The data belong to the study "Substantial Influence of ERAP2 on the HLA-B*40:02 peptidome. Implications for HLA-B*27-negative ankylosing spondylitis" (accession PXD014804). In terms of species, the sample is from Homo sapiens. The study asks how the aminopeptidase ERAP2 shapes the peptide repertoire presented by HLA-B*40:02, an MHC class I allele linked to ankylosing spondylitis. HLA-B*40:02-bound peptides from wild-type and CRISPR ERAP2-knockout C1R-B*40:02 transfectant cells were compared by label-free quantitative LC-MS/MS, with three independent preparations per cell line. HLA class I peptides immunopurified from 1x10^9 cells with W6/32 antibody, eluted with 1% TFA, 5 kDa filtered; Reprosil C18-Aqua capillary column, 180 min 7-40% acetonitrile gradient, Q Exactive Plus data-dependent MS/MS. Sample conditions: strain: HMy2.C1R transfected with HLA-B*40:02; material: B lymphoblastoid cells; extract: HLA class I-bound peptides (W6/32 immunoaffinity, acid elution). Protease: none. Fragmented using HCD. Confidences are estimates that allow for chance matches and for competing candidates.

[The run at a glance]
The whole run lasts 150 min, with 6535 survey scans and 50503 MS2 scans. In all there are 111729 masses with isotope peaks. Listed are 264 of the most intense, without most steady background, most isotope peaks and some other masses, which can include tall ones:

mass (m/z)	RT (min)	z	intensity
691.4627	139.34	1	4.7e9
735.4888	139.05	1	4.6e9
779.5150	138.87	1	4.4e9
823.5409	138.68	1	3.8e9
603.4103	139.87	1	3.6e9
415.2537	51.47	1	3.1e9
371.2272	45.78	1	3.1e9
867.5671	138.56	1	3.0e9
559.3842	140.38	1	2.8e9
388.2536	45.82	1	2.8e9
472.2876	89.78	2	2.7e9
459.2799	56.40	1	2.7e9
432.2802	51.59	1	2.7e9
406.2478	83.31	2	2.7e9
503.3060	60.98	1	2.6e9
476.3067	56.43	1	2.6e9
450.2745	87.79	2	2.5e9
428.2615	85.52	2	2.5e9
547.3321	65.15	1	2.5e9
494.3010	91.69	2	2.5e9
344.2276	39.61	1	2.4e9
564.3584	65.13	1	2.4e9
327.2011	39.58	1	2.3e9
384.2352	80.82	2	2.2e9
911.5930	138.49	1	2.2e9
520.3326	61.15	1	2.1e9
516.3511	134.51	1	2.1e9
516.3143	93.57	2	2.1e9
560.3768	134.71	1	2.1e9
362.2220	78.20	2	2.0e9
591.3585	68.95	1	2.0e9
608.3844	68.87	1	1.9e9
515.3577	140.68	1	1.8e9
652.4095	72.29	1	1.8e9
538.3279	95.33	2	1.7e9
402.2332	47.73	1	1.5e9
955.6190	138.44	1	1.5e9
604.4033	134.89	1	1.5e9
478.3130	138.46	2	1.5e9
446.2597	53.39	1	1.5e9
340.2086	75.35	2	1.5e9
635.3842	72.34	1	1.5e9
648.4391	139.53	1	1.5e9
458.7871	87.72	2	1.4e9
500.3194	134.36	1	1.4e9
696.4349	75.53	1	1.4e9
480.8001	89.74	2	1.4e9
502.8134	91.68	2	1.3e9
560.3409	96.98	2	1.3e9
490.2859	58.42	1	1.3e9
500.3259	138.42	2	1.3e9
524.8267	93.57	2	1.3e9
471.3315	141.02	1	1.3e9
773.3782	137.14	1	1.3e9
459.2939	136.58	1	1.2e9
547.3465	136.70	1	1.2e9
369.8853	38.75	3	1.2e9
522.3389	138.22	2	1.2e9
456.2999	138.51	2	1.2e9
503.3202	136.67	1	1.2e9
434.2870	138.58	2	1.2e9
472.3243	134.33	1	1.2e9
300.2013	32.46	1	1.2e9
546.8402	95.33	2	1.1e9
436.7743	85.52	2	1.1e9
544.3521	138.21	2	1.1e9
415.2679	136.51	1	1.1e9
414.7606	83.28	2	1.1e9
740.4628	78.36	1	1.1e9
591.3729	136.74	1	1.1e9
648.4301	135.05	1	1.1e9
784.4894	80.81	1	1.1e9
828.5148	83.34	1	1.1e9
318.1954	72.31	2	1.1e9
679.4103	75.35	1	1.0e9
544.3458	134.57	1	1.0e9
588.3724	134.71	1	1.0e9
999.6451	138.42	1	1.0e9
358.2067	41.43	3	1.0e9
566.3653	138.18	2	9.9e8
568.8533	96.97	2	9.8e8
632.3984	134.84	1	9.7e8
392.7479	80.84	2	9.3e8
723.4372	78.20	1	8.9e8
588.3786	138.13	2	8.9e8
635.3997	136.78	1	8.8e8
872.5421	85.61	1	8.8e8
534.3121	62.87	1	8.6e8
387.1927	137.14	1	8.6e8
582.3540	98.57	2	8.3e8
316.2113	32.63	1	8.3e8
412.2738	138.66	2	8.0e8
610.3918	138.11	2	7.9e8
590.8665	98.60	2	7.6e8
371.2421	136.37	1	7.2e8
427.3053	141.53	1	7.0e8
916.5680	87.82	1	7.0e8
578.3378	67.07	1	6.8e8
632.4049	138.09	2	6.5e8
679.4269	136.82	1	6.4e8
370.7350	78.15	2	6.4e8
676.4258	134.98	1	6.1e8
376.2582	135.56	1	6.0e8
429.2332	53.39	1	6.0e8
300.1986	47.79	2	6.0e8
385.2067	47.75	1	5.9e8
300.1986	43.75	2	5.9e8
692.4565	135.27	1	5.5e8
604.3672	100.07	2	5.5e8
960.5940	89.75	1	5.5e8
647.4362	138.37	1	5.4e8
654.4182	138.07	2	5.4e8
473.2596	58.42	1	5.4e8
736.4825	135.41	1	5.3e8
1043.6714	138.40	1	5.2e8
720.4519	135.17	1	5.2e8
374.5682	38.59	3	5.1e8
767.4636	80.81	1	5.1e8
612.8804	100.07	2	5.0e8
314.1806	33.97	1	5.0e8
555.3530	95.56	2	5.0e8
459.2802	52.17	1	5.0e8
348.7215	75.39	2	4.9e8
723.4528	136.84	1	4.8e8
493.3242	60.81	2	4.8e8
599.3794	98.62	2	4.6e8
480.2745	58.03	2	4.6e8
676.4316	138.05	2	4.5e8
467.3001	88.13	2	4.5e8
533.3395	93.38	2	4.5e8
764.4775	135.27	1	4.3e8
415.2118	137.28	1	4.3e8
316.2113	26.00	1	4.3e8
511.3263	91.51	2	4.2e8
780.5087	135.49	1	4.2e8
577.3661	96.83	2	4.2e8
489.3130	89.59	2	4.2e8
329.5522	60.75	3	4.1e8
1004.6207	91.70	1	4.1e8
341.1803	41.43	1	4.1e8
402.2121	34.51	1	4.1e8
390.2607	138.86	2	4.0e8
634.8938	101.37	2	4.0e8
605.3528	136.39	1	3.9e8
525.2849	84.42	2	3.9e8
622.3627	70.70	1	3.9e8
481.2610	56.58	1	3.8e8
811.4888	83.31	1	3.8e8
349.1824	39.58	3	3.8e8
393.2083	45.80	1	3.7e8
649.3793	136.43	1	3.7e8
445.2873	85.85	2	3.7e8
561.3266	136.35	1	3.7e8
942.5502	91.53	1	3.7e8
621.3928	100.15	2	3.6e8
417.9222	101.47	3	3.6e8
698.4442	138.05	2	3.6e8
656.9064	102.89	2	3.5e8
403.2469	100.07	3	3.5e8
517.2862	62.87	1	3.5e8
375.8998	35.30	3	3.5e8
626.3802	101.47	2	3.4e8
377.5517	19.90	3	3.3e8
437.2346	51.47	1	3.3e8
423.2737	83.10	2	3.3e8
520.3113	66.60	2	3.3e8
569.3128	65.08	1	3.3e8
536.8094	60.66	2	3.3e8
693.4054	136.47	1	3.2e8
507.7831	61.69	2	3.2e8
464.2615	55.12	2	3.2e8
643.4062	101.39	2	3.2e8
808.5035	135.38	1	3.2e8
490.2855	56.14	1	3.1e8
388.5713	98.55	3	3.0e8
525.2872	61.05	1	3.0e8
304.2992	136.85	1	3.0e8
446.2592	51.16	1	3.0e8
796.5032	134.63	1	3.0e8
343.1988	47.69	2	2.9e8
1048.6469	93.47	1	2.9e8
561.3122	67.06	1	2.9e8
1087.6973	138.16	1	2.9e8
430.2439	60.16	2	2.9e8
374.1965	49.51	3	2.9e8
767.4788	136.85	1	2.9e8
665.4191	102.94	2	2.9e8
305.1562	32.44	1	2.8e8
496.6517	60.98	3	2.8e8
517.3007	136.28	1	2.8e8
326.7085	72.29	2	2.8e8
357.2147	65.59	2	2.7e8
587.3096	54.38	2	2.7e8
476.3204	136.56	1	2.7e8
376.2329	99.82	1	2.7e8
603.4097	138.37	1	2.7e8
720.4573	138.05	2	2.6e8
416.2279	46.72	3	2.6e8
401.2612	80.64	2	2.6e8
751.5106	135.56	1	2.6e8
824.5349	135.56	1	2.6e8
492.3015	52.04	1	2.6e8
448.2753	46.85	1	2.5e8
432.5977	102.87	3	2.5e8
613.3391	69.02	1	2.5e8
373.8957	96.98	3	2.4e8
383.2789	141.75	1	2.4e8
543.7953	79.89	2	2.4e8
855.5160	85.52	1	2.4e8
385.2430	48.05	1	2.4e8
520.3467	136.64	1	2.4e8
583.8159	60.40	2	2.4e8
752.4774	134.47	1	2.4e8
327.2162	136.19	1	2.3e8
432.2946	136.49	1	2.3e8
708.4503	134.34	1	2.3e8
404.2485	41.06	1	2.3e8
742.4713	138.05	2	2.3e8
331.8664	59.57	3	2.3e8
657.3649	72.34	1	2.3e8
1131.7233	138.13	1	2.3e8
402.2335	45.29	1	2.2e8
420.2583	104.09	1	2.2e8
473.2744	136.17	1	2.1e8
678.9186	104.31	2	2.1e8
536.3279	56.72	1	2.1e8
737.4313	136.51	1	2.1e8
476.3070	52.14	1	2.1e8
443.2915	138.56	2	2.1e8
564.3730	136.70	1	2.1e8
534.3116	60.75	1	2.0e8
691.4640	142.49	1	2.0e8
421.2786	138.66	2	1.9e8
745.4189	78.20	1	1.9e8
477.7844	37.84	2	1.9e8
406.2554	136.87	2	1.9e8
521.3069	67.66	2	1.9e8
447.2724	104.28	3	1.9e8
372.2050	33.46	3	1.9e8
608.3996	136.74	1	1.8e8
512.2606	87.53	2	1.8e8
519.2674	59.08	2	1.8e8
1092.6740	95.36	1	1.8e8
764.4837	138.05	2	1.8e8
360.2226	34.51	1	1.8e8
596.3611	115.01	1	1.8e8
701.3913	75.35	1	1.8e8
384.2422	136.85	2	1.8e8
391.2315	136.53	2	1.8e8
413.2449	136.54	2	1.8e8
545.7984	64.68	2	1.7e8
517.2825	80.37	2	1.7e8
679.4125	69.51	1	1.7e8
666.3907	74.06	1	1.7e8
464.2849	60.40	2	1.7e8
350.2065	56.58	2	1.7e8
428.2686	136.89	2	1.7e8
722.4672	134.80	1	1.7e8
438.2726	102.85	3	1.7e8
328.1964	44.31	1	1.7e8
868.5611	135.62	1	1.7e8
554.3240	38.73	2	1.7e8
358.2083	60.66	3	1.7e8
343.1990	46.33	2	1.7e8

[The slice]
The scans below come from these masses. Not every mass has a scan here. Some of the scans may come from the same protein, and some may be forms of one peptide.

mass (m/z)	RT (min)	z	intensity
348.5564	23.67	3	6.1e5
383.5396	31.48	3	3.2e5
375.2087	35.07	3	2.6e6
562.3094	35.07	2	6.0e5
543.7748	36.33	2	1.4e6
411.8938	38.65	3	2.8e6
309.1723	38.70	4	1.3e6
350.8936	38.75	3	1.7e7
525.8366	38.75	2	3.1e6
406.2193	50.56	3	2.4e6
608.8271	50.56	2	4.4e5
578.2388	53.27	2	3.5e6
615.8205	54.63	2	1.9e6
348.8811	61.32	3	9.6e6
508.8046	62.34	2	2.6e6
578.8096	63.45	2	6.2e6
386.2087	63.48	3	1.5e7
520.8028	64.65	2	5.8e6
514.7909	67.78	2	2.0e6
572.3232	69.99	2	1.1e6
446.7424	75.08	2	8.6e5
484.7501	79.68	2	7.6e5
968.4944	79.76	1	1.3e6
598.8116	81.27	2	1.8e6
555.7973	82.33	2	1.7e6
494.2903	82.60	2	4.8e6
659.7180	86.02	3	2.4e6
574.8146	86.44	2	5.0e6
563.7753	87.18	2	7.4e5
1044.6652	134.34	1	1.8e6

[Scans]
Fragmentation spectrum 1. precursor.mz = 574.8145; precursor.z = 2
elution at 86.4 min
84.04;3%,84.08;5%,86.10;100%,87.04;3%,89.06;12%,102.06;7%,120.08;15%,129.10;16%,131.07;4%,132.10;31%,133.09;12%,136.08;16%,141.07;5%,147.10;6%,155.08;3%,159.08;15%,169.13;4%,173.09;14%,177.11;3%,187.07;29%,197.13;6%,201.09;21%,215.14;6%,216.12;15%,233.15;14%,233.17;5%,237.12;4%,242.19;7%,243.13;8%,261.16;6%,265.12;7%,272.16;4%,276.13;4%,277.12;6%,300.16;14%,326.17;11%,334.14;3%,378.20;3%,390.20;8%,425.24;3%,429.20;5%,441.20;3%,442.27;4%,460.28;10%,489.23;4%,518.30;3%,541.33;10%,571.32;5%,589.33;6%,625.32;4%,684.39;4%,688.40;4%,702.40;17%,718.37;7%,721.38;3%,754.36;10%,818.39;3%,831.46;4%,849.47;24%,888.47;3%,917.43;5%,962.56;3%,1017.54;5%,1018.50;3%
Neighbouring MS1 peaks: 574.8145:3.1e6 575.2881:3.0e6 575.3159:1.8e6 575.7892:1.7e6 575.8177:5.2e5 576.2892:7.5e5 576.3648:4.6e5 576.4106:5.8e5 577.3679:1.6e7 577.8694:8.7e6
Assigned peaks: no assignments
Interpretation: unidentified

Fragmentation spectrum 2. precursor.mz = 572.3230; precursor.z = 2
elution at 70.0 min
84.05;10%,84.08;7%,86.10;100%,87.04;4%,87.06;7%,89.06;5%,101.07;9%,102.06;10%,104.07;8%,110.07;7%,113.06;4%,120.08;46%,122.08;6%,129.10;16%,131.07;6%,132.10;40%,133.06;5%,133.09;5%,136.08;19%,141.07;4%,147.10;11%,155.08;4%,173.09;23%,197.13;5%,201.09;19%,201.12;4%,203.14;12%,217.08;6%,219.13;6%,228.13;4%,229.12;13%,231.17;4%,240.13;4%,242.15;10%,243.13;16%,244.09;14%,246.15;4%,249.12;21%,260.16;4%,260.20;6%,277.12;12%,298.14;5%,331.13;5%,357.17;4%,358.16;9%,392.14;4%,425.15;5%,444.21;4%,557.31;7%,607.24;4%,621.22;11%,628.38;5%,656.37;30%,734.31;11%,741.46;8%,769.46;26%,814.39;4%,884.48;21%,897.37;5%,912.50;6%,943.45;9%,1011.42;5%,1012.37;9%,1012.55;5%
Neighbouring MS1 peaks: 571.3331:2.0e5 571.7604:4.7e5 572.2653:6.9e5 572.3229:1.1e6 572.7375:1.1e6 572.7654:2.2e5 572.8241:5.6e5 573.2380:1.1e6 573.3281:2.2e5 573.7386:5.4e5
Assigned peaks: 132.10 -> y1 +I, 260.16 -> y2 +Q, 557.31 -> b5, 656.37 -> b6 +V, 769.46 -> b7 +I, 884.48 -> b8 +D, 1012.55 -> b9 +Q, 242.15 -> y2-H2O, 243.13 -> y2-NH3, 357.17 -> y3-H2O, 358.16 -> y3-NH3, 628.38 -> a6, 741.46 -> a7, 84.05 -> immonium E-H2O, 86.10 -> immonium L/I, 101.07 -> immonium Q, 102.06 -> immonium E
Interpretation: REIGTVIDQI, probability 99%
From: Atlastin-2 (ATL2, Q8NHH9)

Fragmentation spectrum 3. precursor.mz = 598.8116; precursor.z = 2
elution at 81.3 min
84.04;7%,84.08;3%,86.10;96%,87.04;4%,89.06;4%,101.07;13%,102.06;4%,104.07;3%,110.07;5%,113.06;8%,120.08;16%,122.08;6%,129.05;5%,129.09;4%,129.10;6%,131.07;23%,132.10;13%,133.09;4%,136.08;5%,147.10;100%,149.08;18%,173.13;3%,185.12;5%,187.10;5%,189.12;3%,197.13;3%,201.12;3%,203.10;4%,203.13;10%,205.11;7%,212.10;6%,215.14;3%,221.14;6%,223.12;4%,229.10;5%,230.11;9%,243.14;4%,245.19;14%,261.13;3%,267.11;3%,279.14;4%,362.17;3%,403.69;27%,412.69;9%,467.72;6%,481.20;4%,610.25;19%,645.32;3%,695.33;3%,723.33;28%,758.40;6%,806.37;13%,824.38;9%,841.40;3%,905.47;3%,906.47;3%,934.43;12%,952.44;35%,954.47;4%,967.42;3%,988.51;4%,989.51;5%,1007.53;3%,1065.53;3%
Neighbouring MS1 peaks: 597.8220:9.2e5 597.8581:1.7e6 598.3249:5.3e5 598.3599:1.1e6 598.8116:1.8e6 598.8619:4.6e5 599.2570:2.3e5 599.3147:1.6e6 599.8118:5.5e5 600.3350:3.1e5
Assigned peaks: 132.10 -> y1 +I, 245.19 -> y2 +I, 267.11 -> b2 +HE, 481.20 -> b4 +VD, 610.25 -> b5 +E, 723.33 -> b6 +L, 362.17 -> b6(2+), 824.38 -> b7 +T, 412.69 -> b7(2+), 952.44 -> b8 +Q, 1065.53 -> b9 +I, 806.37 -> b7-H2O, 403.69 -> b7-H2O(2+), 934.43 -> b8-H2O, 467.72 -> b8-H2O(2+), 695.33 -> a6, 197.13 -> internal-LT-H2O, 212.10 -> internal-TQ-H2O, 215.14 -> internal-LT, 230.11 -> internal-TQ, 243.14 -> internal-EL, 84.04 -> immonium E-H2O, 86.10 -> immonium L/I, 101.07 -> immonium Q, 102.06 -> immonium E, 110.07 -> immonium H
Interpretation: HEVDELTQII, probability 99%
From: DNA-directed RNA polymerase II subunit RPB9 (POLR2I, P36954)

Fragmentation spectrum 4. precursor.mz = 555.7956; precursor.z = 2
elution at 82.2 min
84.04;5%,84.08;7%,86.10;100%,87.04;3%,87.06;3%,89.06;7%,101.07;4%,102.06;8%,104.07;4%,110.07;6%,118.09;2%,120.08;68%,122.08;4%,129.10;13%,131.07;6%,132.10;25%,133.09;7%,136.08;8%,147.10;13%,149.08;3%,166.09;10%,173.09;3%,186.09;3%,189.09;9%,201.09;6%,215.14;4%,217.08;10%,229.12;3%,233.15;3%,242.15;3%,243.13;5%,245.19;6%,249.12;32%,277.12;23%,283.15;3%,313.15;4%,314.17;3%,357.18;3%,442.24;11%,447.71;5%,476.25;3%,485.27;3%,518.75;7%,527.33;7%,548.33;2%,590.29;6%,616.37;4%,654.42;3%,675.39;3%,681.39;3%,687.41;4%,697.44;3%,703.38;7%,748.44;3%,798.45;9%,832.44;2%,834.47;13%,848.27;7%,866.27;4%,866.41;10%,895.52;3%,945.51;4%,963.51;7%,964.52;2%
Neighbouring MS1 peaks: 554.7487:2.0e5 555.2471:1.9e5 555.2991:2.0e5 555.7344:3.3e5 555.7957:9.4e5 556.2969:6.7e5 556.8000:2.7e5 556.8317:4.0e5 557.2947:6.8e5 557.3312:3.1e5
Assigned peaks: 132.10 -> y1 +L, 245.19 -> y2 +L, 616.37 -> y5 +KNE, 687.41 -> y6 +A, 834.47 -> y7 +F, 963.51 -> y8 +E, 277.12 -> b2 +FE, 866.41 -> b7, 945.51 -> y8-H2O, 249.12 -> a2, 215.14 -> internal-EL-CO, 243.13 -> internal-EL, 357.18 -> internal-NEL, 476.25 -> internal-EFAK, 485.27 -> internal-KNEL, 84.04 -> immonium E-H2O, 84.08 -> immonium K-NH3, 86.10 -> immonium L/I, 87.06 -> immonium N, 102.06 -> immonium E, 120.08 -> immonium F
Interpretation: FEFAKNELL, probability 99%
From: Kinesin-like protein KIF14 (KIF14, Q15058)

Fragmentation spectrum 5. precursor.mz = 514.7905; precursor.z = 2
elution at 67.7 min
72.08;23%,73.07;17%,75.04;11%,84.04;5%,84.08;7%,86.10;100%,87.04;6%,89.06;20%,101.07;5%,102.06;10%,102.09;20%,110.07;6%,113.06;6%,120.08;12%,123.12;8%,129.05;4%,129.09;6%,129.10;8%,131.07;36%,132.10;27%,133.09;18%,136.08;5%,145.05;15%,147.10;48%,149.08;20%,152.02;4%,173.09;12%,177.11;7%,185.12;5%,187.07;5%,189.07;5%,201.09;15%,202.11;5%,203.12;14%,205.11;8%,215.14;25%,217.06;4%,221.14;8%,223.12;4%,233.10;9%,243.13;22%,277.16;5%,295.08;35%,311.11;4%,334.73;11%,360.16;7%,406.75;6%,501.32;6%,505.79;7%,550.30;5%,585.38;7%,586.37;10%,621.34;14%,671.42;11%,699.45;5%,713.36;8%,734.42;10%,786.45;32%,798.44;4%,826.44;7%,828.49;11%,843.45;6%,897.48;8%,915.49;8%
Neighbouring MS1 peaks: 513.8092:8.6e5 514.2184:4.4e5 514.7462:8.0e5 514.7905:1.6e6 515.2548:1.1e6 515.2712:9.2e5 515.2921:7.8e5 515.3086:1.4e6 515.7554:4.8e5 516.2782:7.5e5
Assigned peaks: 132.10 -> y1 +L, 586.37 -> y6, 699.45 -> y7 +L, 828.49 -> y8 +E, 201.09 -> b2 +AE, 713.36 -> b7, 826.44 -> b8 +I, 897.48 -> b9 +A, 173.09 -> a2, 505.79 -> p-H2O(2+), 84.04 -> immonium E-H2O, 86.10 -> immonium L/I, 102.06 -> immonium E
Interpretation: AEELGRGIAL, probability 95%
From: Mitochondrial potassium channel ATP-binding subunit (ABCB8, Q9NUT2)

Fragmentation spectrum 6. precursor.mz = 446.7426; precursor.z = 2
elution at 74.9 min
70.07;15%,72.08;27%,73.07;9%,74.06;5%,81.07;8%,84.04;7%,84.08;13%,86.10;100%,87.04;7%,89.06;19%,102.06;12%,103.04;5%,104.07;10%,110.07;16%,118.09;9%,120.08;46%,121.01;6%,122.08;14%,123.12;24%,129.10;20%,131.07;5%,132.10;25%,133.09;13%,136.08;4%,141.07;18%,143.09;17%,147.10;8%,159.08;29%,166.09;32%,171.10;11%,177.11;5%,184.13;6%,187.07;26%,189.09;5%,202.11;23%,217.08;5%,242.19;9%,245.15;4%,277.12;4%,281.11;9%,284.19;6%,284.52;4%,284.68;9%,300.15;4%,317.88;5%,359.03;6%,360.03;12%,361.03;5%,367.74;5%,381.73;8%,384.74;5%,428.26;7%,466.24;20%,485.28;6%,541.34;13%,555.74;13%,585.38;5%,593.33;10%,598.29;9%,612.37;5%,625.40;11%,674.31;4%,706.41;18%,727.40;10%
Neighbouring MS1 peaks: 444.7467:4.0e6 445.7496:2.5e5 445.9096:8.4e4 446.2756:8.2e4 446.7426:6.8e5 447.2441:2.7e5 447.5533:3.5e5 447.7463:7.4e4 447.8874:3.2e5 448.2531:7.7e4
Assigned peaks: 166.09 -> y1 +F, 281.11 -> y2 +D, 593.33 -> y5 +KIA, 706.41 -> y6 +L, 187.07 -> b2 +GE, 300.15 -> b3 +L, 541.34 -> b5 +KI, 612.37 -> b6 +A, 727.40 -> b7 +D, 159.08 -> a2, 84.04 -> immonium E-H2O, 84.08 -> immonium K-NH3, 86.10 -> immonium L/I, 102.06 -> immonium E, 120.08 -> immonium F
Interpretation: GELKIADF, probability 50%; alternatively GELKLADF, probability 50%
Mass alone cannot separate the I and L versions.
From: Aurora kinase A (AURKA, O14965) (or a close relative)

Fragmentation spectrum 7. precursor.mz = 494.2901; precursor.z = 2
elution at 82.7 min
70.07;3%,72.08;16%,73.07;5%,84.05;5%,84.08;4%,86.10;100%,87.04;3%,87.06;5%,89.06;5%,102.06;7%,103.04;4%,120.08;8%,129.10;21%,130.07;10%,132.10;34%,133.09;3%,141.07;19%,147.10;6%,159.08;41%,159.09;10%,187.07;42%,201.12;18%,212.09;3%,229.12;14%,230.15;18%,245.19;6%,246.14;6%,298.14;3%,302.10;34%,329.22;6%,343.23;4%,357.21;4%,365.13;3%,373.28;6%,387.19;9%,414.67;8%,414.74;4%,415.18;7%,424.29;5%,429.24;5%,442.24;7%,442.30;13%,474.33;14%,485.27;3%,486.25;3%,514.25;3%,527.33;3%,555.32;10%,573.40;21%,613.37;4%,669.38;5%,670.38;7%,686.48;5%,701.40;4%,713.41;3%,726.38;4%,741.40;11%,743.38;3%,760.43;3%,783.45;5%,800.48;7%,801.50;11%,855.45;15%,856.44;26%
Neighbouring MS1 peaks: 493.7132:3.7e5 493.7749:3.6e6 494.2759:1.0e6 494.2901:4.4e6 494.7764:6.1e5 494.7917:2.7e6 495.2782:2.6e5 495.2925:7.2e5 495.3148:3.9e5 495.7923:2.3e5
Assigned peaks: 132.10 -> y1 +L, 245.19 -> y2 +L, 373.28 -> y3 +K, 474.33 -> y4 +T, 573.40 -> y5 +V, 686.48 -> y6 +I, 801.50 -> y7 +D, 187.07 -> b2 +GE, 302.10 -> b3 +D, 415.18 -> b4 +I, 514.25 -> b5 +V, 159.08 -> a2, 387.19 -> a4, 486.25 -> a5, 201.12 -> internal-VT, 229.12 -> internal-DI, 230.15 -> internal-TK, 329.22 -> internal-VTK, 343.23 -> internal-TKL, 429.24 -> internal-DIVT, 442.30 -> internal-IVTK, 72.08 -> immonium V, 84.05 -> immonium E-H2O, 84.08 -> immonium K-NH3, 86.10 -> immonium L/I, 102.06 -> immonium E
Interpretation: GEDIVTKLL, probability 99%
From: Bifunctional apoptosis regulator (BFAR, Q9NZS9)
Further peaks fit a co-eluting peptide: GEVRIWNL, charge 2, m/z 493.78; its peaks: 246.14 -> y2, 442.24 -> b4, 555.32 -> b5, 741.40 -> b6, 800.48 -> y6, 855.45 -> b7

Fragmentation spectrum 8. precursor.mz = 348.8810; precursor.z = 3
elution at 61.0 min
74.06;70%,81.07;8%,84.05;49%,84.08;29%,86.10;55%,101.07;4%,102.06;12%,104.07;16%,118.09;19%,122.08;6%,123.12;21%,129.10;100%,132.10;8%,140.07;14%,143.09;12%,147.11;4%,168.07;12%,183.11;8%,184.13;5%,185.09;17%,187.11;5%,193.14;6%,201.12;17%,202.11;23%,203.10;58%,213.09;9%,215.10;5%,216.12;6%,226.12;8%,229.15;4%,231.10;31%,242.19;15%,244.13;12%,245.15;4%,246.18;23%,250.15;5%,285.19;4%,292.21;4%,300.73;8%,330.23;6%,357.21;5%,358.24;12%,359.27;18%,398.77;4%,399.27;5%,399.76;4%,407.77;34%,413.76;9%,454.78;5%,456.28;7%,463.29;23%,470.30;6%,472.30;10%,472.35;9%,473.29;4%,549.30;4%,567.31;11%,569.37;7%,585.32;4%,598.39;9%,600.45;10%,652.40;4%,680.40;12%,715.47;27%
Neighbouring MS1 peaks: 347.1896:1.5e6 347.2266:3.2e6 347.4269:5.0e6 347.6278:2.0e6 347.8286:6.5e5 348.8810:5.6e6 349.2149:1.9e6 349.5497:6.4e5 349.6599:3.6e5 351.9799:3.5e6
Assigned peaks: 118.09 -> y1 +V, 246.18 -> y2 +K, 359.27 -> y3 +L, 472.35 -> y4 +I, 600.45 -> y5 +K, 300.73 -> y5(2+), 715.47 -> y6 +D, 358.24 -> y6(2+), 407.77 -> y7(2+) +V, 472.30 -> y8(2+) +E, 231.10 -> b2 +TE, 229.15 -> y2-NH3, 292.21 -> y5-NH3(2+), 399.27 -> y7-NH3(2+), 463.29 -> y8-H2O(2+), 213.09 -> b2-H2O, 74.06 -> a1, 203.10 -> a2, 187.11 -> internal-VD-CO, 215.10 -> internal-VD, 242.19 -> internal-KI, 244.13 -> internal-DK, 357.21 -> internal-DKI, 456.28 -> internal-VDKI, 470.30 -> internal-DKIL, 84.05 -> immonium E-H2O, 84.08 -> immonium K-NH3, 86.10 -> immonium L/I, 102.06 -> immonium E
Interpretation: TEVDKILKV, probability 99%
From: Probable ATP-dependent RNA helicase DDX47 (DDX47, Q9H0S4)

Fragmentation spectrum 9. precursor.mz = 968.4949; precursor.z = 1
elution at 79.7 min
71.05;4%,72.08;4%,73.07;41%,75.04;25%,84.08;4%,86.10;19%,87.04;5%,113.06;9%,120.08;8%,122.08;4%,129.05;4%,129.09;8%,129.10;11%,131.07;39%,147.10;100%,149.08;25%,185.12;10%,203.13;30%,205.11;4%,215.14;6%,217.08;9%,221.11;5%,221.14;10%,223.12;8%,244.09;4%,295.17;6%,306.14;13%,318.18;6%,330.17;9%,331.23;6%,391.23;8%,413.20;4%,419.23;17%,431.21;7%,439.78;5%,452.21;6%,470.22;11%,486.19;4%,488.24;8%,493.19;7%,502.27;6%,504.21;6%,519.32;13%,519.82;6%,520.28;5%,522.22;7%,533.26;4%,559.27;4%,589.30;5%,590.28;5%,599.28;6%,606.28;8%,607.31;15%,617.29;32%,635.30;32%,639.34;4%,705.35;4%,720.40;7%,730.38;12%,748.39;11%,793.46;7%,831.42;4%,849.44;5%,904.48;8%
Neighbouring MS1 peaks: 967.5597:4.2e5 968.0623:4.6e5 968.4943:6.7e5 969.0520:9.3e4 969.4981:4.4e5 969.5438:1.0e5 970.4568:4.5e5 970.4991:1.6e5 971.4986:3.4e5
Assigned peaks: 221.11 -> y2 +TT, 639.34 -> y6, 217.08 -> b2 +SE, 330.17 -> b3 +L, 431.21 -> b4 +T, 488.24 -> b5 +G, 635.30 -> b6 +F, 748.39 -> b7 +I, 849.44 -> b8 +T, 520.28 -> y5-H2O, 413.20 -> b4-H2O, 470.22 -> b5-H2O, 617.29 -> b6-H2O, 730.38 -> b7-H2O, 831.42 -> b8-H2O, 607.31 -> a6, 720.40 -> a7, 306.14 -> internal-TGF, 318.18 -> internal-GFI, 419.23 -> internal-LTGF, 86.10 -> immonium L/I, 120.08 -> immonium F
Interpretation: SELTGFITT, probability 99%
From: Endoplasmic reticulum-Golgi intermediate compartment protein 1 (ERGIC1, Q969X5)

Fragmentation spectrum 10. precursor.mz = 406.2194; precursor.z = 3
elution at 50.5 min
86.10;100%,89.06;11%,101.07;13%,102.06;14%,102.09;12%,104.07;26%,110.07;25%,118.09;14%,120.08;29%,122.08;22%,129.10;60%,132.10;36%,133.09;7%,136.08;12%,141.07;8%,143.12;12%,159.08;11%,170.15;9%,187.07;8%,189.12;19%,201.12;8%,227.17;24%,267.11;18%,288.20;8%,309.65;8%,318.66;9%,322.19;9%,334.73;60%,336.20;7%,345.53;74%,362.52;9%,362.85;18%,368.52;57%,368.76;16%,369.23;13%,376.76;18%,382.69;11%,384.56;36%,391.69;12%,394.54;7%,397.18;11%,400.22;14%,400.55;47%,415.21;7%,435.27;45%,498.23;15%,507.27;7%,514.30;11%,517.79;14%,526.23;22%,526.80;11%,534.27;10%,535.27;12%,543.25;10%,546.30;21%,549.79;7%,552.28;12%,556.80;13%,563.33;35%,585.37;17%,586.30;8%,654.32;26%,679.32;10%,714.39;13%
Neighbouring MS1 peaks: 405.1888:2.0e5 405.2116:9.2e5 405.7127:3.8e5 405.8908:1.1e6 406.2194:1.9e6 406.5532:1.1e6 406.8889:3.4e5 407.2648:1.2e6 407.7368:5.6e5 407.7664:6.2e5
Assigned peaks: 132.10 -> y1 +L, 288.20 -> y2 +R, 435.27 -> y3 +F, 563.33 -> y4 +Q, 397.18 -> b3 +(pyro)-QER, 526.23 -> b4 +E, 654.32 -> b5 +K, 391.69 -> b6(2+) +Q, 546.30 -> y4-NH3, 318.66 -> b5-H2O(2+), 382.69 -> b6-H2O(2+), 498.23 -> a4, 400.22 -> p-H2O(3+), 400.55 -> p-NH3(3+), 86.10 -> immonium L/I, 101.07 -> immonium Q, 102.06 -> immonium E, 120.08 -> immonium F
Interpretation: (pyro)-QEREKQFRL, probability 99%
From: Rho guanine nucleotide exchange factor 18 (ARHGEF18, Q6ZSZ5)

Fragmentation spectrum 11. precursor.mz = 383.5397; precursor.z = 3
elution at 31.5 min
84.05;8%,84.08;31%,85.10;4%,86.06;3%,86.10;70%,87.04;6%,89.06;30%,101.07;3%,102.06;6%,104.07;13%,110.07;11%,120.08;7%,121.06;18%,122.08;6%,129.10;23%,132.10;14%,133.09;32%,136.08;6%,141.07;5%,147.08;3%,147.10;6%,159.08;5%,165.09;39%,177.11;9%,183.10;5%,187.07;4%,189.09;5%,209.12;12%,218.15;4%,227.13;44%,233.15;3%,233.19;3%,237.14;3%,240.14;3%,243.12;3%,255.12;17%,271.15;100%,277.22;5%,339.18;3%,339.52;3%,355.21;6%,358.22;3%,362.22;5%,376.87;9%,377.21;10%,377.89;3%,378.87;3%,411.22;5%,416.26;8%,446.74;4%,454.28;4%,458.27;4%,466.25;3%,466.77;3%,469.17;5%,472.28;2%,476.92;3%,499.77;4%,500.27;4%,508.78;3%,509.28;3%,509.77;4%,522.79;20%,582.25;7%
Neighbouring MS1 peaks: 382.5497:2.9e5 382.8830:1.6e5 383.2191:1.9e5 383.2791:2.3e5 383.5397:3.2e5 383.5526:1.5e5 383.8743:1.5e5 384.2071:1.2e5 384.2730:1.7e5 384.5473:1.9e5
Assigned peaks: 218.15 -> y2 +KA, 355.21 -> y3 +H, 454.28 -> y4 +V, 466.77 -> y8(2+), 469.17 -> b4, 582.25 -> b5 +L, 189.09 -> a2, 84.05 -> immonium E-H2O, 84.08 -> immonium K-NH3, 86.10 -> immonium L/I, 102.06 -> immonium E, 110.07 -> immonium H
Interpretation: SEHDLLVHKA, probability 99%
From: Bifunctional apoptosis regulator (BFAR, Q9NZS9)

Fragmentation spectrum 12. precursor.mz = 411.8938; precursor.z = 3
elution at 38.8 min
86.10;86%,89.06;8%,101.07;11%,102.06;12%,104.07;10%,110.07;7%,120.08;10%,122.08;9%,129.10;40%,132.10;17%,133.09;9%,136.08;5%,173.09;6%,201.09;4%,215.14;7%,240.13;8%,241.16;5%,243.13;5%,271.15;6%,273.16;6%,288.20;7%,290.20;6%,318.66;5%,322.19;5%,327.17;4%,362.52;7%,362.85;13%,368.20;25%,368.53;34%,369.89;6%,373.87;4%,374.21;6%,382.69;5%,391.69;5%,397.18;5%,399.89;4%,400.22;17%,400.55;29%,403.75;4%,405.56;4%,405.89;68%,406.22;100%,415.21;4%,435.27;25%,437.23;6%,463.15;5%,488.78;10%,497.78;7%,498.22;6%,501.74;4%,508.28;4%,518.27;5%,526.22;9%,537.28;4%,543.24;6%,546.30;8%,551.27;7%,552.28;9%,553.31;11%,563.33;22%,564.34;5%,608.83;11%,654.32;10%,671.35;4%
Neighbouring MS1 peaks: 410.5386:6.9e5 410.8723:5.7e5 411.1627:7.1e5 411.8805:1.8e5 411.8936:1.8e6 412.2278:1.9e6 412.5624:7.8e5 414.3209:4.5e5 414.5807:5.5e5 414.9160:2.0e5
Against scan 10, the neutral mass is about 17.02 Da heavier. Shared peaks include scan 10's y1, y2, y3 and y4. Shifted by that mass: that scan's b5 to 671.35.
Assigned peaks: 132.10 -> y1 +L, 288.20 -> y2 +R, 435.27 -> y3 +F, 563.33 -> y4 +Q, 488.78 -> y7(2+) +REK, 553.31 -> y8(2+) +E, 671.35 -> b5, 546.30 -> y4-NH3, 397.18 -> b3-NH3, 526.22 -> b4-NH3, 654.32 -> b5-NH3, 327.17 -> b5-H2O(2+), 391.69 -> b6-NH3(2+), 101.07 -> a1, 405.89 -> p-H2O(3+), 406.22 -> p-NH3(3+), 86.10 -> immonium L/I, 102.06 -> immonium E, 120.08 -> immonium F
Interpretation: QEREKQFRL, probability 98%
From: Rho guanine nucleotide exchange factor 18 (ARHGEF18, Q6ZSZ5)

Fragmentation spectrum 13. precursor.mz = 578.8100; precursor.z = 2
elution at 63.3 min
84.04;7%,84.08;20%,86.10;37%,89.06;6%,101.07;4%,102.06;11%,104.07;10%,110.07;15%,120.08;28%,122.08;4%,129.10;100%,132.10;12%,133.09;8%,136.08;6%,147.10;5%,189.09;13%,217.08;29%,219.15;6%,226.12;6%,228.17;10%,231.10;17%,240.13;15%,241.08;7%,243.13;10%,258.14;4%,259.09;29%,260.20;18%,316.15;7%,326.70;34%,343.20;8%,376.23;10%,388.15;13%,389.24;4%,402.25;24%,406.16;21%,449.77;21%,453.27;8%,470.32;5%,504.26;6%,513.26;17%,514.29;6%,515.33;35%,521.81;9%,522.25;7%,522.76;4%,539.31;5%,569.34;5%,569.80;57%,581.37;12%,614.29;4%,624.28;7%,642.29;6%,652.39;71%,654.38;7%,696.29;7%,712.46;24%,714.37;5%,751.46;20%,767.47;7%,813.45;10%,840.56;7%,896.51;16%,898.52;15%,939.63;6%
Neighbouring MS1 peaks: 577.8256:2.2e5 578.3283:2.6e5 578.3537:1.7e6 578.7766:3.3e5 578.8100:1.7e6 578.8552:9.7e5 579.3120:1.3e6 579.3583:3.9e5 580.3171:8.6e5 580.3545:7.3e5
Assigned peaks: 132.10 -> y1 +L, 402.25 -> y3 +NR, 515.33 -> y4 +I, 652.39 -> y5 +H, 326.70 -> y5(2+), 751.46 -> y6 +V, 376.23 -> y6(2+), 898.52 -> y7 +F, 449.77 -> y7(2+), 514.29 -> y8(2+) +E, 259.09 -> b2 +EE, 406.16 -> b3 +F, 642.29 -> b5 +VH, 513.26 -> b8(2+) +INR, 241.08 -> b2-H2O, 388.15 -> b3-H2O, 624.28 -> b5-H2O, 504.26 -> b8-H2O(2+), 102.06 -> a1, 231.10 -> a2, 614.29 -> a5, 569.80 -> p-H2O(2+), 84.04 -> immonium E-H2O, 86.10 -> immonium L/I, 110.07 -> immonium H, 120.08 -> immonium F
Interpretation: EEFVHINRL, probability 99%
From: Lipopolysaccharide-responsive and beige-like anchor protein (LRBA, P50851)
Further peaks fit a co-eluting peptide: SEVKPILEKL, charge 2, m/z 578.35; its peaks: 217.08 -> b2, 260.20 -> y2, 316.15 -> b3, 389.24 -> y3, 654.38 -> b6, 712.46 -> y6, 767.47 -> b7, 840.56 -> y7, 896.51 -> b8, 939.63 -> y8

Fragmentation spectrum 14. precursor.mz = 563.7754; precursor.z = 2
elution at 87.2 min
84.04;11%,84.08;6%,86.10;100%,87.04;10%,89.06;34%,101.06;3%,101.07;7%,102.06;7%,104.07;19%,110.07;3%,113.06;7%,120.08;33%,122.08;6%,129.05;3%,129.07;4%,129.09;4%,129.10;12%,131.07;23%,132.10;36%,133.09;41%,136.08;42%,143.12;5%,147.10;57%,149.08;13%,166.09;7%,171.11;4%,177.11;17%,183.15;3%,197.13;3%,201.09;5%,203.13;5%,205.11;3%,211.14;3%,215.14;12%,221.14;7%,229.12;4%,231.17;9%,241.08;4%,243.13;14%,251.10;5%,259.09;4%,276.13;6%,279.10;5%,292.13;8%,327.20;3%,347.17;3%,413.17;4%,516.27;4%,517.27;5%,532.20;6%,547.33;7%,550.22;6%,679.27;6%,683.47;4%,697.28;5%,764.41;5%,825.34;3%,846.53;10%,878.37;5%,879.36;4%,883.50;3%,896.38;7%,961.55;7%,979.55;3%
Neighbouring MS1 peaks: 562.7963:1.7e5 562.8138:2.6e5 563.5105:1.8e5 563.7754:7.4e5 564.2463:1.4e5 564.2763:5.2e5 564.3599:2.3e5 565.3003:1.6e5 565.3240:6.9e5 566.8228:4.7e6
Assigned peaks: 132.10 -> y1 +L, 231.17 -> y2 +V, 259.09 -> b2 +EE, 550.22 -> b4 +YQ, 697.28 -> b5 +F, 825.34 -> b6 +Q, 896.38 -> b7 +A, 241.08 -> b2-H2O, 532.20 -> b4-H2O, 679.27 -> b5-H2O, 878.37 -> b7-H2O, 879.36 -> b7-NH3, 102.06 -> a1, 347.17 -> internal-FQA, 84.04 -> immonium E-H2O, 86.10 -> immonium L/I, 101.07 -> immonium Q, 120.08 -> immonium F, 136.08 -> immonium Y
Interpretation: EEYQFQAVL, probability 95%
From: Actin-related protein 6 (ACTR6, Q9GZN1)

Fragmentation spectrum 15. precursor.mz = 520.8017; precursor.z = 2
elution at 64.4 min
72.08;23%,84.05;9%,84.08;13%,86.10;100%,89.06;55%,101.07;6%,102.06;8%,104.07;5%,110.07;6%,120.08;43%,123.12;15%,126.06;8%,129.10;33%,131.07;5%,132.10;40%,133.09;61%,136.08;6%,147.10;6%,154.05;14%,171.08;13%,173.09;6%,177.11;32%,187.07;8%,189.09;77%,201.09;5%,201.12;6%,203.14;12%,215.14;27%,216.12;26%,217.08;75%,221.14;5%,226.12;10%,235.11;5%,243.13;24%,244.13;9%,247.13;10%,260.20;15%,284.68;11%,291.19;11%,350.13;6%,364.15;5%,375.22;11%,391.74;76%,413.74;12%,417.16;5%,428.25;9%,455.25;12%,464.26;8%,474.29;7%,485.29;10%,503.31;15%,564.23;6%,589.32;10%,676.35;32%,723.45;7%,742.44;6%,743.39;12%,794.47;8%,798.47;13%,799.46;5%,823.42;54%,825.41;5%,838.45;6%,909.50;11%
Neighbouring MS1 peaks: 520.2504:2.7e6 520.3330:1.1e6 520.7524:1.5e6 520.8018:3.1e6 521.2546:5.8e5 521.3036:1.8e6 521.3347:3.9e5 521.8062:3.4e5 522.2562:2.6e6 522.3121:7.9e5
Assigned peaks: 132.10 -> y1 +L, 203.14 -> y2 +A, 428.25 -> y4 +PQ, 798.47 -> y7 +LKE, 464.26 -> y8(2+) +E, 243.13 -> b2 +LE, 838.45 -> b7, 909.50 -> b8 +A, 455.25 -> b8(2+), 215.14 -> a2, 84.05 -> immonium E-H2O, 84.08 -> immonium K-NH3, 86.10 -> immonium L/I, 101.07 -> immonium Q, 102.06 -> immonium E
Interpretation: LELKEPQAL, probability 75%; alternatively LEIQEKPAL, probability 20%
Another sequence also explains some of the peaks.
From: Fc receptor-like B (FCRLB, Q6BAA4), if the peptide is right
Further peaks fit a co-eluting peptide: SEFSDVDKL, charge 2, m/z 520.25; its peaks: 217.08 -> b2, 260.20 -> y2, 364.15 -> b3, 375.22 -> y3, 474.29 -> y4, 589.32 -> y5, 676.35 -> y6, 823.42 -> y7

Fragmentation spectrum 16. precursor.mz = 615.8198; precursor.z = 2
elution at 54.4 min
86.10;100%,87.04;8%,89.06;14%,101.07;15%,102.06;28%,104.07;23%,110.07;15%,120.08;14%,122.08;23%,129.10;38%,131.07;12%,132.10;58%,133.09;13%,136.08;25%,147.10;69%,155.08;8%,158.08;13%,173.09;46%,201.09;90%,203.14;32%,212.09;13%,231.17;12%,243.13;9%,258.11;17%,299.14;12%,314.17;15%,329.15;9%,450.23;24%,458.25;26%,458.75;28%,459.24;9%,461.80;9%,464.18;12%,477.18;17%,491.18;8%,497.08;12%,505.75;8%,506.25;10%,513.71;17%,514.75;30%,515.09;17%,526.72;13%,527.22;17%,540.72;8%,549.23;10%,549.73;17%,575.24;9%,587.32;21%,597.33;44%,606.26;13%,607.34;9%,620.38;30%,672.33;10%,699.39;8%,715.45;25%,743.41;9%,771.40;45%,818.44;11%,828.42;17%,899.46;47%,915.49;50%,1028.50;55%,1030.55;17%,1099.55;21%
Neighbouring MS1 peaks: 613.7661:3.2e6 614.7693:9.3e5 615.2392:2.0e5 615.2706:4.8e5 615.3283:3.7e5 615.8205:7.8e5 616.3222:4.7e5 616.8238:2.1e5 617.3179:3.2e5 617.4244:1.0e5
Assigned peaks: 132.10 -> y1 +L, 203.14 -> y2 +A, 1030.55 -> y9, 201.09 -> b2 +AE, 672.33 -> b6, 771.40 -> b7 +V, 899.46 -> b8 +Q, 450.23 -> b8(2+), 1028.50 -> b9 +E, 514.75 -> b9(2+), 314.17 -> y3-H2O, 505.75 -> b9-H2O(2+), 173.09 -> a2, 743.41 -> a7, 258.11 -> internal-QE, 329.15 -> internal-QEA, 86.10 -> immonium L/I, 101.07 -> immonium Q, 102.06 -> immonium E
Interpretation: AESERVVQEAL, probability 99%
From: Mitochondrial potassium channel ATP-binding subunit (ABCB8, Q9NUT2)

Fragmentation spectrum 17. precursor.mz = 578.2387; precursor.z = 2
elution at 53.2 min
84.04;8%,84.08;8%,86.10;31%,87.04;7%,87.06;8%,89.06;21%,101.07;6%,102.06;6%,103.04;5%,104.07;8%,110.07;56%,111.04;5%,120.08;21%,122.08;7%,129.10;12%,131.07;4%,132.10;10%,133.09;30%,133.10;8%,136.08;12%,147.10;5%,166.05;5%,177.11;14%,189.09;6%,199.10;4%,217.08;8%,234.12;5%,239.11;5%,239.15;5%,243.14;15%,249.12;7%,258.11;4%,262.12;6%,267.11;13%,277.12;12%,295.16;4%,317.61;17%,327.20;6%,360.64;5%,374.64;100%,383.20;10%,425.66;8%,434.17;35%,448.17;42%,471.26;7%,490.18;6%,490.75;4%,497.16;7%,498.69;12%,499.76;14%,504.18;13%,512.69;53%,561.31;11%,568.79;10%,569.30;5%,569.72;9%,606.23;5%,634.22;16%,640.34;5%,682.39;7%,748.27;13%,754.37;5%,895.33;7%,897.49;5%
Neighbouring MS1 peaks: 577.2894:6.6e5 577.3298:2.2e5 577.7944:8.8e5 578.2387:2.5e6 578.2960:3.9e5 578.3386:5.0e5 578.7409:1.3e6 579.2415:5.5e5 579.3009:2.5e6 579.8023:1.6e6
Assigned peaks: 132.10 -> y1 +L, 267.11 -> b2 +HE, 497.16 -> b4 +DD, 634.22 -> b5 +H, 317.61 -> b5(2+), 748.27 -> b6 +N, 374.64 -> b6(2+), 895.33 -> b7 +F, 448.17 -> b7(2+), 512.69 -> b8(2+) +E, 243.14 -> y2-H2O, 504.18 -> b8-NH3(2+), 239.11 -> a2, 606.23 -> a5, 569.72 -> p-NH3(2+), 234.12 -> internal-NF-CO, 249.12 -> internal-FE-CO, 262.12 -> internal-NF, 277.12 -> internal-FE, 84.04 -> immonium E-H2O, 86.10 -> immonium L/I, 87.06 -> immonium N, 102.06 -> immonium E, 110.07 -> immonium H, 120.08 -> immonium F
Interpretation: HEDDHNFEL, probability 99%
From: Atlastin-2 (ATL2, Q8NHH9)

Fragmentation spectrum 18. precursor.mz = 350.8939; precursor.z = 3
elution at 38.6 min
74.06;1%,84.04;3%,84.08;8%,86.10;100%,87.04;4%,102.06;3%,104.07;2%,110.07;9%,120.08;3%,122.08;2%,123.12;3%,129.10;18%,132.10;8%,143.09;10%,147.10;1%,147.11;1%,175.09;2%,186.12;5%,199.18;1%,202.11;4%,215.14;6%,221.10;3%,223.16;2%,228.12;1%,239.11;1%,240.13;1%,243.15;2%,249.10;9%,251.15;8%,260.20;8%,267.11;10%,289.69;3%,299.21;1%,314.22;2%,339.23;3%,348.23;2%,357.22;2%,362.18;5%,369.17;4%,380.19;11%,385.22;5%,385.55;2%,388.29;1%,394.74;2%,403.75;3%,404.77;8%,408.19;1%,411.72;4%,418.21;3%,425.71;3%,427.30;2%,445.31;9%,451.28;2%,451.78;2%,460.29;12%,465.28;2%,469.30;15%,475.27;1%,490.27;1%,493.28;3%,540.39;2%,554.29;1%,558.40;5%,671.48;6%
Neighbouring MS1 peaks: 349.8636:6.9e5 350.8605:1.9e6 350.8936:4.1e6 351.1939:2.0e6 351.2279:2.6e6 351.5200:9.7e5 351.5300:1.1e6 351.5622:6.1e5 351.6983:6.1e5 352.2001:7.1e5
Assigned peaks: 132.10 -> y1 +L, 260.20 -> y2 +K, 388.29 -> y3 +K, 445.31 -> y4 +G, 558.40 -> y5 +I, 671.48 -> y6 +L, 404.77 -> y7(2+) +H, 469.30 -> y8(2+) +E, 380.19 -> b3 +IEH, 493.28 -> b4 +L, 460.29 -> b8(2+), 427.30 -> y4-H2O, 362.18 -> b3-H2O, 475.27 -> b4-H2O, 451.28 -> b8-H2O(2+), 451.78 -> b8-NH3(2+), 215.14 -> a2, 465.28 -> a4, 186.12 -> internal-GK, 239.11 -> internal-EH-CO, 249.10 -> internal-EH-H2O, 267.11 -> internal-EH, 299.21 -> internal-IGK, 314.22 -> internal-GKK, 84.04 -> immonium E-H2O, 84.08 -> immonium K-NH3, 86.10 -> immonium L/I, 102.06 -> immonium E, 110.07 -> immonium H
Interpretation: IEHLIGKKL, probability 99%
From: Probable ATP-dependent RNA helicase DDX47 (DDX47, Q9H0S4)

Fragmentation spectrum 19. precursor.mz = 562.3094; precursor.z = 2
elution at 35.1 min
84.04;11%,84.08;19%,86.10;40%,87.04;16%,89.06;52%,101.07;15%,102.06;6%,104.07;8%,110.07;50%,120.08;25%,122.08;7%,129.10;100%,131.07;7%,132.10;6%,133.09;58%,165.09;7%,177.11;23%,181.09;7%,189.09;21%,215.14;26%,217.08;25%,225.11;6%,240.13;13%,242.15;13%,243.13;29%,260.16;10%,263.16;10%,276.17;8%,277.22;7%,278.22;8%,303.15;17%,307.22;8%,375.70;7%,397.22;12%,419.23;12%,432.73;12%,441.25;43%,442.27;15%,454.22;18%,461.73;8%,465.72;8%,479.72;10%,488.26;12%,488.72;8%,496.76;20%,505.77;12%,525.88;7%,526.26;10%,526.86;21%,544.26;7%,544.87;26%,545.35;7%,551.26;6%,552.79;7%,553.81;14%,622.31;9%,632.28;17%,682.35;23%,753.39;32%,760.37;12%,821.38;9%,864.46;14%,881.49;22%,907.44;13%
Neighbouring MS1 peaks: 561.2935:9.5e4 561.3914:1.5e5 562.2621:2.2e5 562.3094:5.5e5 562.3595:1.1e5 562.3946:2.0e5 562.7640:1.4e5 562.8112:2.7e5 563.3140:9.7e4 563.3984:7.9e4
Assigned peaks: 132.10 -> y1 +L, 260.16 -> y2 +Q, 397.22 -> y3 +H, 526.26 -> y4 +E, 682.35 -> y6 +GV, 753.39 -> y7 +A, 881.49 -> y8 +K, 441.25 -> y8(2+), 505.77 -> y9(2+) +E, 243.13 -> b2 +LE, 442.27 -> b4 +KA, 864.46 -> b8, 432.73 -> b8(2+), 496.76 -> b9(2+) +Q, 242.15 -> y2-H2O, 215.14 -> a2, 84.04 -> immonium E-H2O, 84.08 -> immonium K-NH3, 86.10 -> immonium L/I, 101.07 -> immonium Q, 102.06 -> immonium E, 110.07 -> immonium H
Interpretation: LEKAGVEHQL, probability 99%
From: Aurora kinase A (AURKA, O14965)

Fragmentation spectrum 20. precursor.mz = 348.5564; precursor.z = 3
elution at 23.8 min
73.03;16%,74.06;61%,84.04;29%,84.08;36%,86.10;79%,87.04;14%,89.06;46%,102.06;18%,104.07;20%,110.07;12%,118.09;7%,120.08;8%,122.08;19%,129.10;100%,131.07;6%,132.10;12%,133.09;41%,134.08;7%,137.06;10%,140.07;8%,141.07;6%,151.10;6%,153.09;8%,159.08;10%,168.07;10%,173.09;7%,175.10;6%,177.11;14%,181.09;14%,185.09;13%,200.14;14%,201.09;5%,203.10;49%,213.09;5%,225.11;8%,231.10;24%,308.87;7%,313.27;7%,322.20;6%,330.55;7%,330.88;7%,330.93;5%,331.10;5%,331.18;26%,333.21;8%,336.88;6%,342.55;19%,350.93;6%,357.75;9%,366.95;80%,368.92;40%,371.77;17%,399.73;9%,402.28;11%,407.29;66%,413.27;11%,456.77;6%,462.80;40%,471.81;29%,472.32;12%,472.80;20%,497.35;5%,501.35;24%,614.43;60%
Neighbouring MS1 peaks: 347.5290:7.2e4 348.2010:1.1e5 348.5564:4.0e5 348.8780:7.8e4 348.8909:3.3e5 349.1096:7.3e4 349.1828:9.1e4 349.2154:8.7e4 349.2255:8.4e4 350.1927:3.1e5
Assigned peaks: 118.09 -> y1 +V, 402.28 -> y3 +RK, 501.35 -> y4 +V, 614.43 -> y5 +L, 371.77 -> y6(2+) +K, 407.29 -> y7(2+) +A, 471.81 -> y8(2+) +E, 231.10 -> b2 +TE, 462.80 -> y8-H2O(2+), 213.09 -> b2-H2O, 74.06 -> a1, 203.10 -> a2, 342.55 -> p-H2O(3+), 497.35 -> internal-KLVR, 84.04 -> immonium E-H2O, 84.08 -> immonium K-NH3, 86.10 -> immonium L/I, 102.06 -> immonium E
Interpretation: TEAKLVRKV, probability 99%
From: Complement component 1 Q subcomponent-binding protein, mitochondrial (C1QBP, Q07021)

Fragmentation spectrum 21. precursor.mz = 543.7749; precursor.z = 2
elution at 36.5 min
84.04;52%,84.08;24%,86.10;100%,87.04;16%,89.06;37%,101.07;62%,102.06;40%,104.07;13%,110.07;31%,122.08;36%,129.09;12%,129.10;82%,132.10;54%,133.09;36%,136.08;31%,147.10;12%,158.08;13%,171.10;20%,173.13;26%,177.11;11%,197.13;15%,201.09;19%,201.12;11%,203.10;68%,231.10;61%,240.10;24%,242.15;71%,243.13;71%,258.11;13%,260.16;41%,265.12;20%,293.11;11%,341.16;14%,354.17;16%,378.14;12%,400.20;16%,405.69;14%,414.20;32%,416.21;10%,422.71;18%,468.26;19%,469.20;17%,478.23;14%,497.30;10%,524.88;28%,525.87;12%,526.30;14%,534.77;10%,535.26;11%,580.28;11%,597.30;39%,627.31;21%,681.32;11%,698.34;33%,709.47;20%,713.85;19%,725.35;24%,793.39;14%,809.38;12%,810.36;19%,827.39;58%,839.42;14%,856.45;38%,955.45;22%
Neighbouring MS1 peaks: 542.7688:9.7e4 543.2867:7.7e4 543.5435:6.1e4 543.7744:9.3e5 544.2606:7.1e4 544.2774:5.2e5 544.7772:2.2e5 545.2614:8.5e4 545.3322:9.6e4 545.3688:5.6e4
Assigned peaks: 132.10 -> y1 +L, 260.16 -> y2 +Q, 856.45 -> y8, 231.10 -> b2 +TE, 416.21 -> b4 +KG, 627.31 -> b6 +PN, 698.34 -> b7 +A, 827.39 -> b8 +E, 414.20 -> b8(2+), 955.45 -> b9 +Q, 478.23 -> b9(2+), 242.15 -> y2-H2O, 243.13 -> y2-NH3, 839.42 -> y8-NH3, 681.32 -> b7-NH3, 341.16 -> b7-NH3(2+), 809.38 -> b8-H2O, 810.36 -> b8-NH3, 405.69 -> b8-NH3(2+), 203.10 -> a2, 534.77 -> p-H2O(2+), 535.26 -> p-NH3(2+), 201.09 -> internal-AE, 240.10 -> internal-EQ-H2O, 258.11 -> internal-EQ, 84.04 -> immonium E-H2O, 84.08 -> immonium K-NH3, 86.10 -> immonium L/I, 101.07 -> immonium Q, 102.06 -> immonium E
Interpretation: TEKGPNAEQL, probability 99%
From: Serine/threonine-protein phosphatase 6 regulatory subunit 1 (PPP6R1, Q9UPN7)

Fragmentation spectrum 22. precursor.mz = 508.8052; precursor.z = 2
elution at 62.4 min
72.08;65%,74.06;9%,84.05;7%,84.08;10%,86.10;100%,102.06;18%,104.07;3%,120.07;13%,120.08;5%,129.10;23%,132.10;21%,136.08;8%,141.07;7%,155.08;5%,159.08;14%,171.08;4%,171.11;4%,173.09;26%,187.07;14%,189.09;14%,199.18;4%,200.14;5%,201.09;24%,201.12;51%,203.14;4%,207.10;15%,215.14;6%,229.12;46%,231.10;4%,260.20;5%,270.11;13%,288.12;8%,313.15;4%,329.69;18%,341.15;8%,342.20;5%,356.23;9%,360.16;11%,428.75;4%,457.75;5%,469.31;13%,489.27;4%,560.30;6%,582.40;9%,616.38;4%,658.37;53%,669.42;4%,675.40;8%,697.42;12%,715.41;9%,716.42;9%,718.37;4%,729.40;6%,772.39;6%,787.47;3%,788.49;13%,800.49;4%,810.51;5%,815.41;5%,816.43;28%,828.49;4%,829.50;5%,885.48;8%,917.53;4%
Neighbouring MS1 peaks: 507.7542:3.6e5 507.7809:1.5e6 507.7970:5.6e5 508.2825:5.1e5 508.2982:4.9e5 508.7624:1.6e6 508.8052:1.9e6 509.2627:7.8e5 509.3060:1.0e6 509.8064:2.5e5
Assigned peaks: 120.07 -> y1 +T, 207.10 -> y2 +S, 675.40 -> y6, 788.49 -> y7 +I, 917.53 -> y8 +E, 229.12 -> b2 +VE, 342.20 -> b3 +I, 697.42 -> b6 +NKI, 810.51 -> b7 +I, 102.06 -> y1-H2O, 189.09 -> y2-H2O, 329.69 -> y6-NH3(2+), 201.12 -> a2, 356.23 -> internal-INK, 469.31 -> internal-INKI, 72.08 -> immonium V, 74.06 -> immonium T, 84.05 -> immonium E-H2O, 84.08 -> immonium K-NH3, 86.10 -> immonium L/I
Interpretation: VEINKIIST, probability 55%; alternatively VELLKNIST, probability 45%
Another sequence also explains some of the peaks.
From: Vesicle-associated membrane protein-associated protein B/C (VAPB, O95292), if the peptide is right

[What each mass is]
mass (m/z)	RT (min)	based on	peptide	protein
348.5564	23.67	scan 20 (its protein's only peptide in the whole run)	TEAKLVRKV	C1QBP (rests on one peptide)
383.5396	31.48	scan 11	SEHDLLVHKA	BFAR
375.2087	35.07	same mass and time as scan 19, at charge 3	LEKAGVEHQL	AURKA
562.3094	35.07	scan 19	LEKAGVEHQL	AURKA
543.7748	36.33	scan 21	TEKGPNAEQL	PPP6R1
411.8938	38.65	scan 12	QEREKQFRL	ARHGEF18
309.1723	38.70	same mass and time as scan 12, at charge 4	QEREKQFRL	ARHGEF18
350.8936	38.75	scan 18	IEHLIGKKL	DDX47
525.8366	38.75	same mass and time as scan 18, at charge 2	IEHLIGKKL	DDX47
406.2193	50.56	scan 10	(pyro)-QEREKQFRL	ARHGEF18
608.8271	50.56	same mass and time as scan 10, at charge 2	(pyro)-QEREKQFRL	ARHGEF18
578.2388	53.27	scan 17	HEDDHNFEL	ATL2
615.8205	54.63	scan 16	AESERVVQEAL	ABCB8
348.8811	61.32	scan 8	TEVDKILKV	DDX47
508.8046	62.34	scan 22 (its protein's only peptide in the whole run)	VEINKIIST (uncertain)	VAPB, if the peptide is right (rests on one peptide)
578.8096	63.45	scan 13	EEFVHINRL	LRBA
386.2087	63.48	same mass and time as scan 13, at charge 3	EEFVHINRL	LRBA
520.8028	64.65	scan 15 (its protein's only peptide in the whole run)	LELKEPQAL (uncertain)	FCRLB, if the peptide is right (rests on one peptide)
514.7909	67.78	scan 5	AEELGRGIAL	ABCB8
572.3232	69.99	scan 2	REIGTVIDQI	ATL2
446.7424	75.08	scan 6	GELKIADF (I or L uncertain)	AURKA (or a close relative)
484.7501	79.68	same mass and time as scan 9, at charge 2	SELTGFITT	ERGIC1
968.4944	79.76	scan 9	SELTGFITT	ERGIC1
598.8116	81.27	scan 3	HEVDELTQII	POLR2I
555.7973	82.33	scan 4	FEFAKNELL	KIF14
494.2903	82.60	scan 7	GEDIVTKLL	BFAR
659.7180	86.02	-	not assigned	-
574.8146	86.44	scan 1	not assigned	-
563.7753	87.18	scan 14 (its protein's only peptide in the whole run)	EEYQFQAVL	ACTR6 (rests on one peptide)
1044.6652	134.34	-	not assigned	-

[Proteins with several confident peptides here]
- Scans 2 and 17: 2 peptides of Atlastin-2 (ATL2, Q8NHH9). These scans cover residues 67-75 and 528-537 of its 583 residues.
- Scans 5 and 16: 2 peptides of Mitochondrial potassium channel ATP-binding subunit (ABCB8, Q9NUT2). These scans cover residues 368-377 and 644-654 of its 735 residues.
- Scans 6 and 19: 2 peptides of Aurora kinase A (AURKA, O14965). These scans cover residues 169-178 and 268-275 of its 403 residues. 1 of the peptides could also come from a close relative.
- Scans 7 and 11: 2 peptides of Bifunctional apoptosis regulator (BFAR, Q9NZS9). These scans cover residues 169-178 and 311-319 of its 450 residues.
- Scans 8 and 18: 2 peptides of Probable ATP-dependent RNA helicase DDX47 (DDX47, Q9H0S4). These scans cover residues 186-194 and 378-386 of its 455 residues.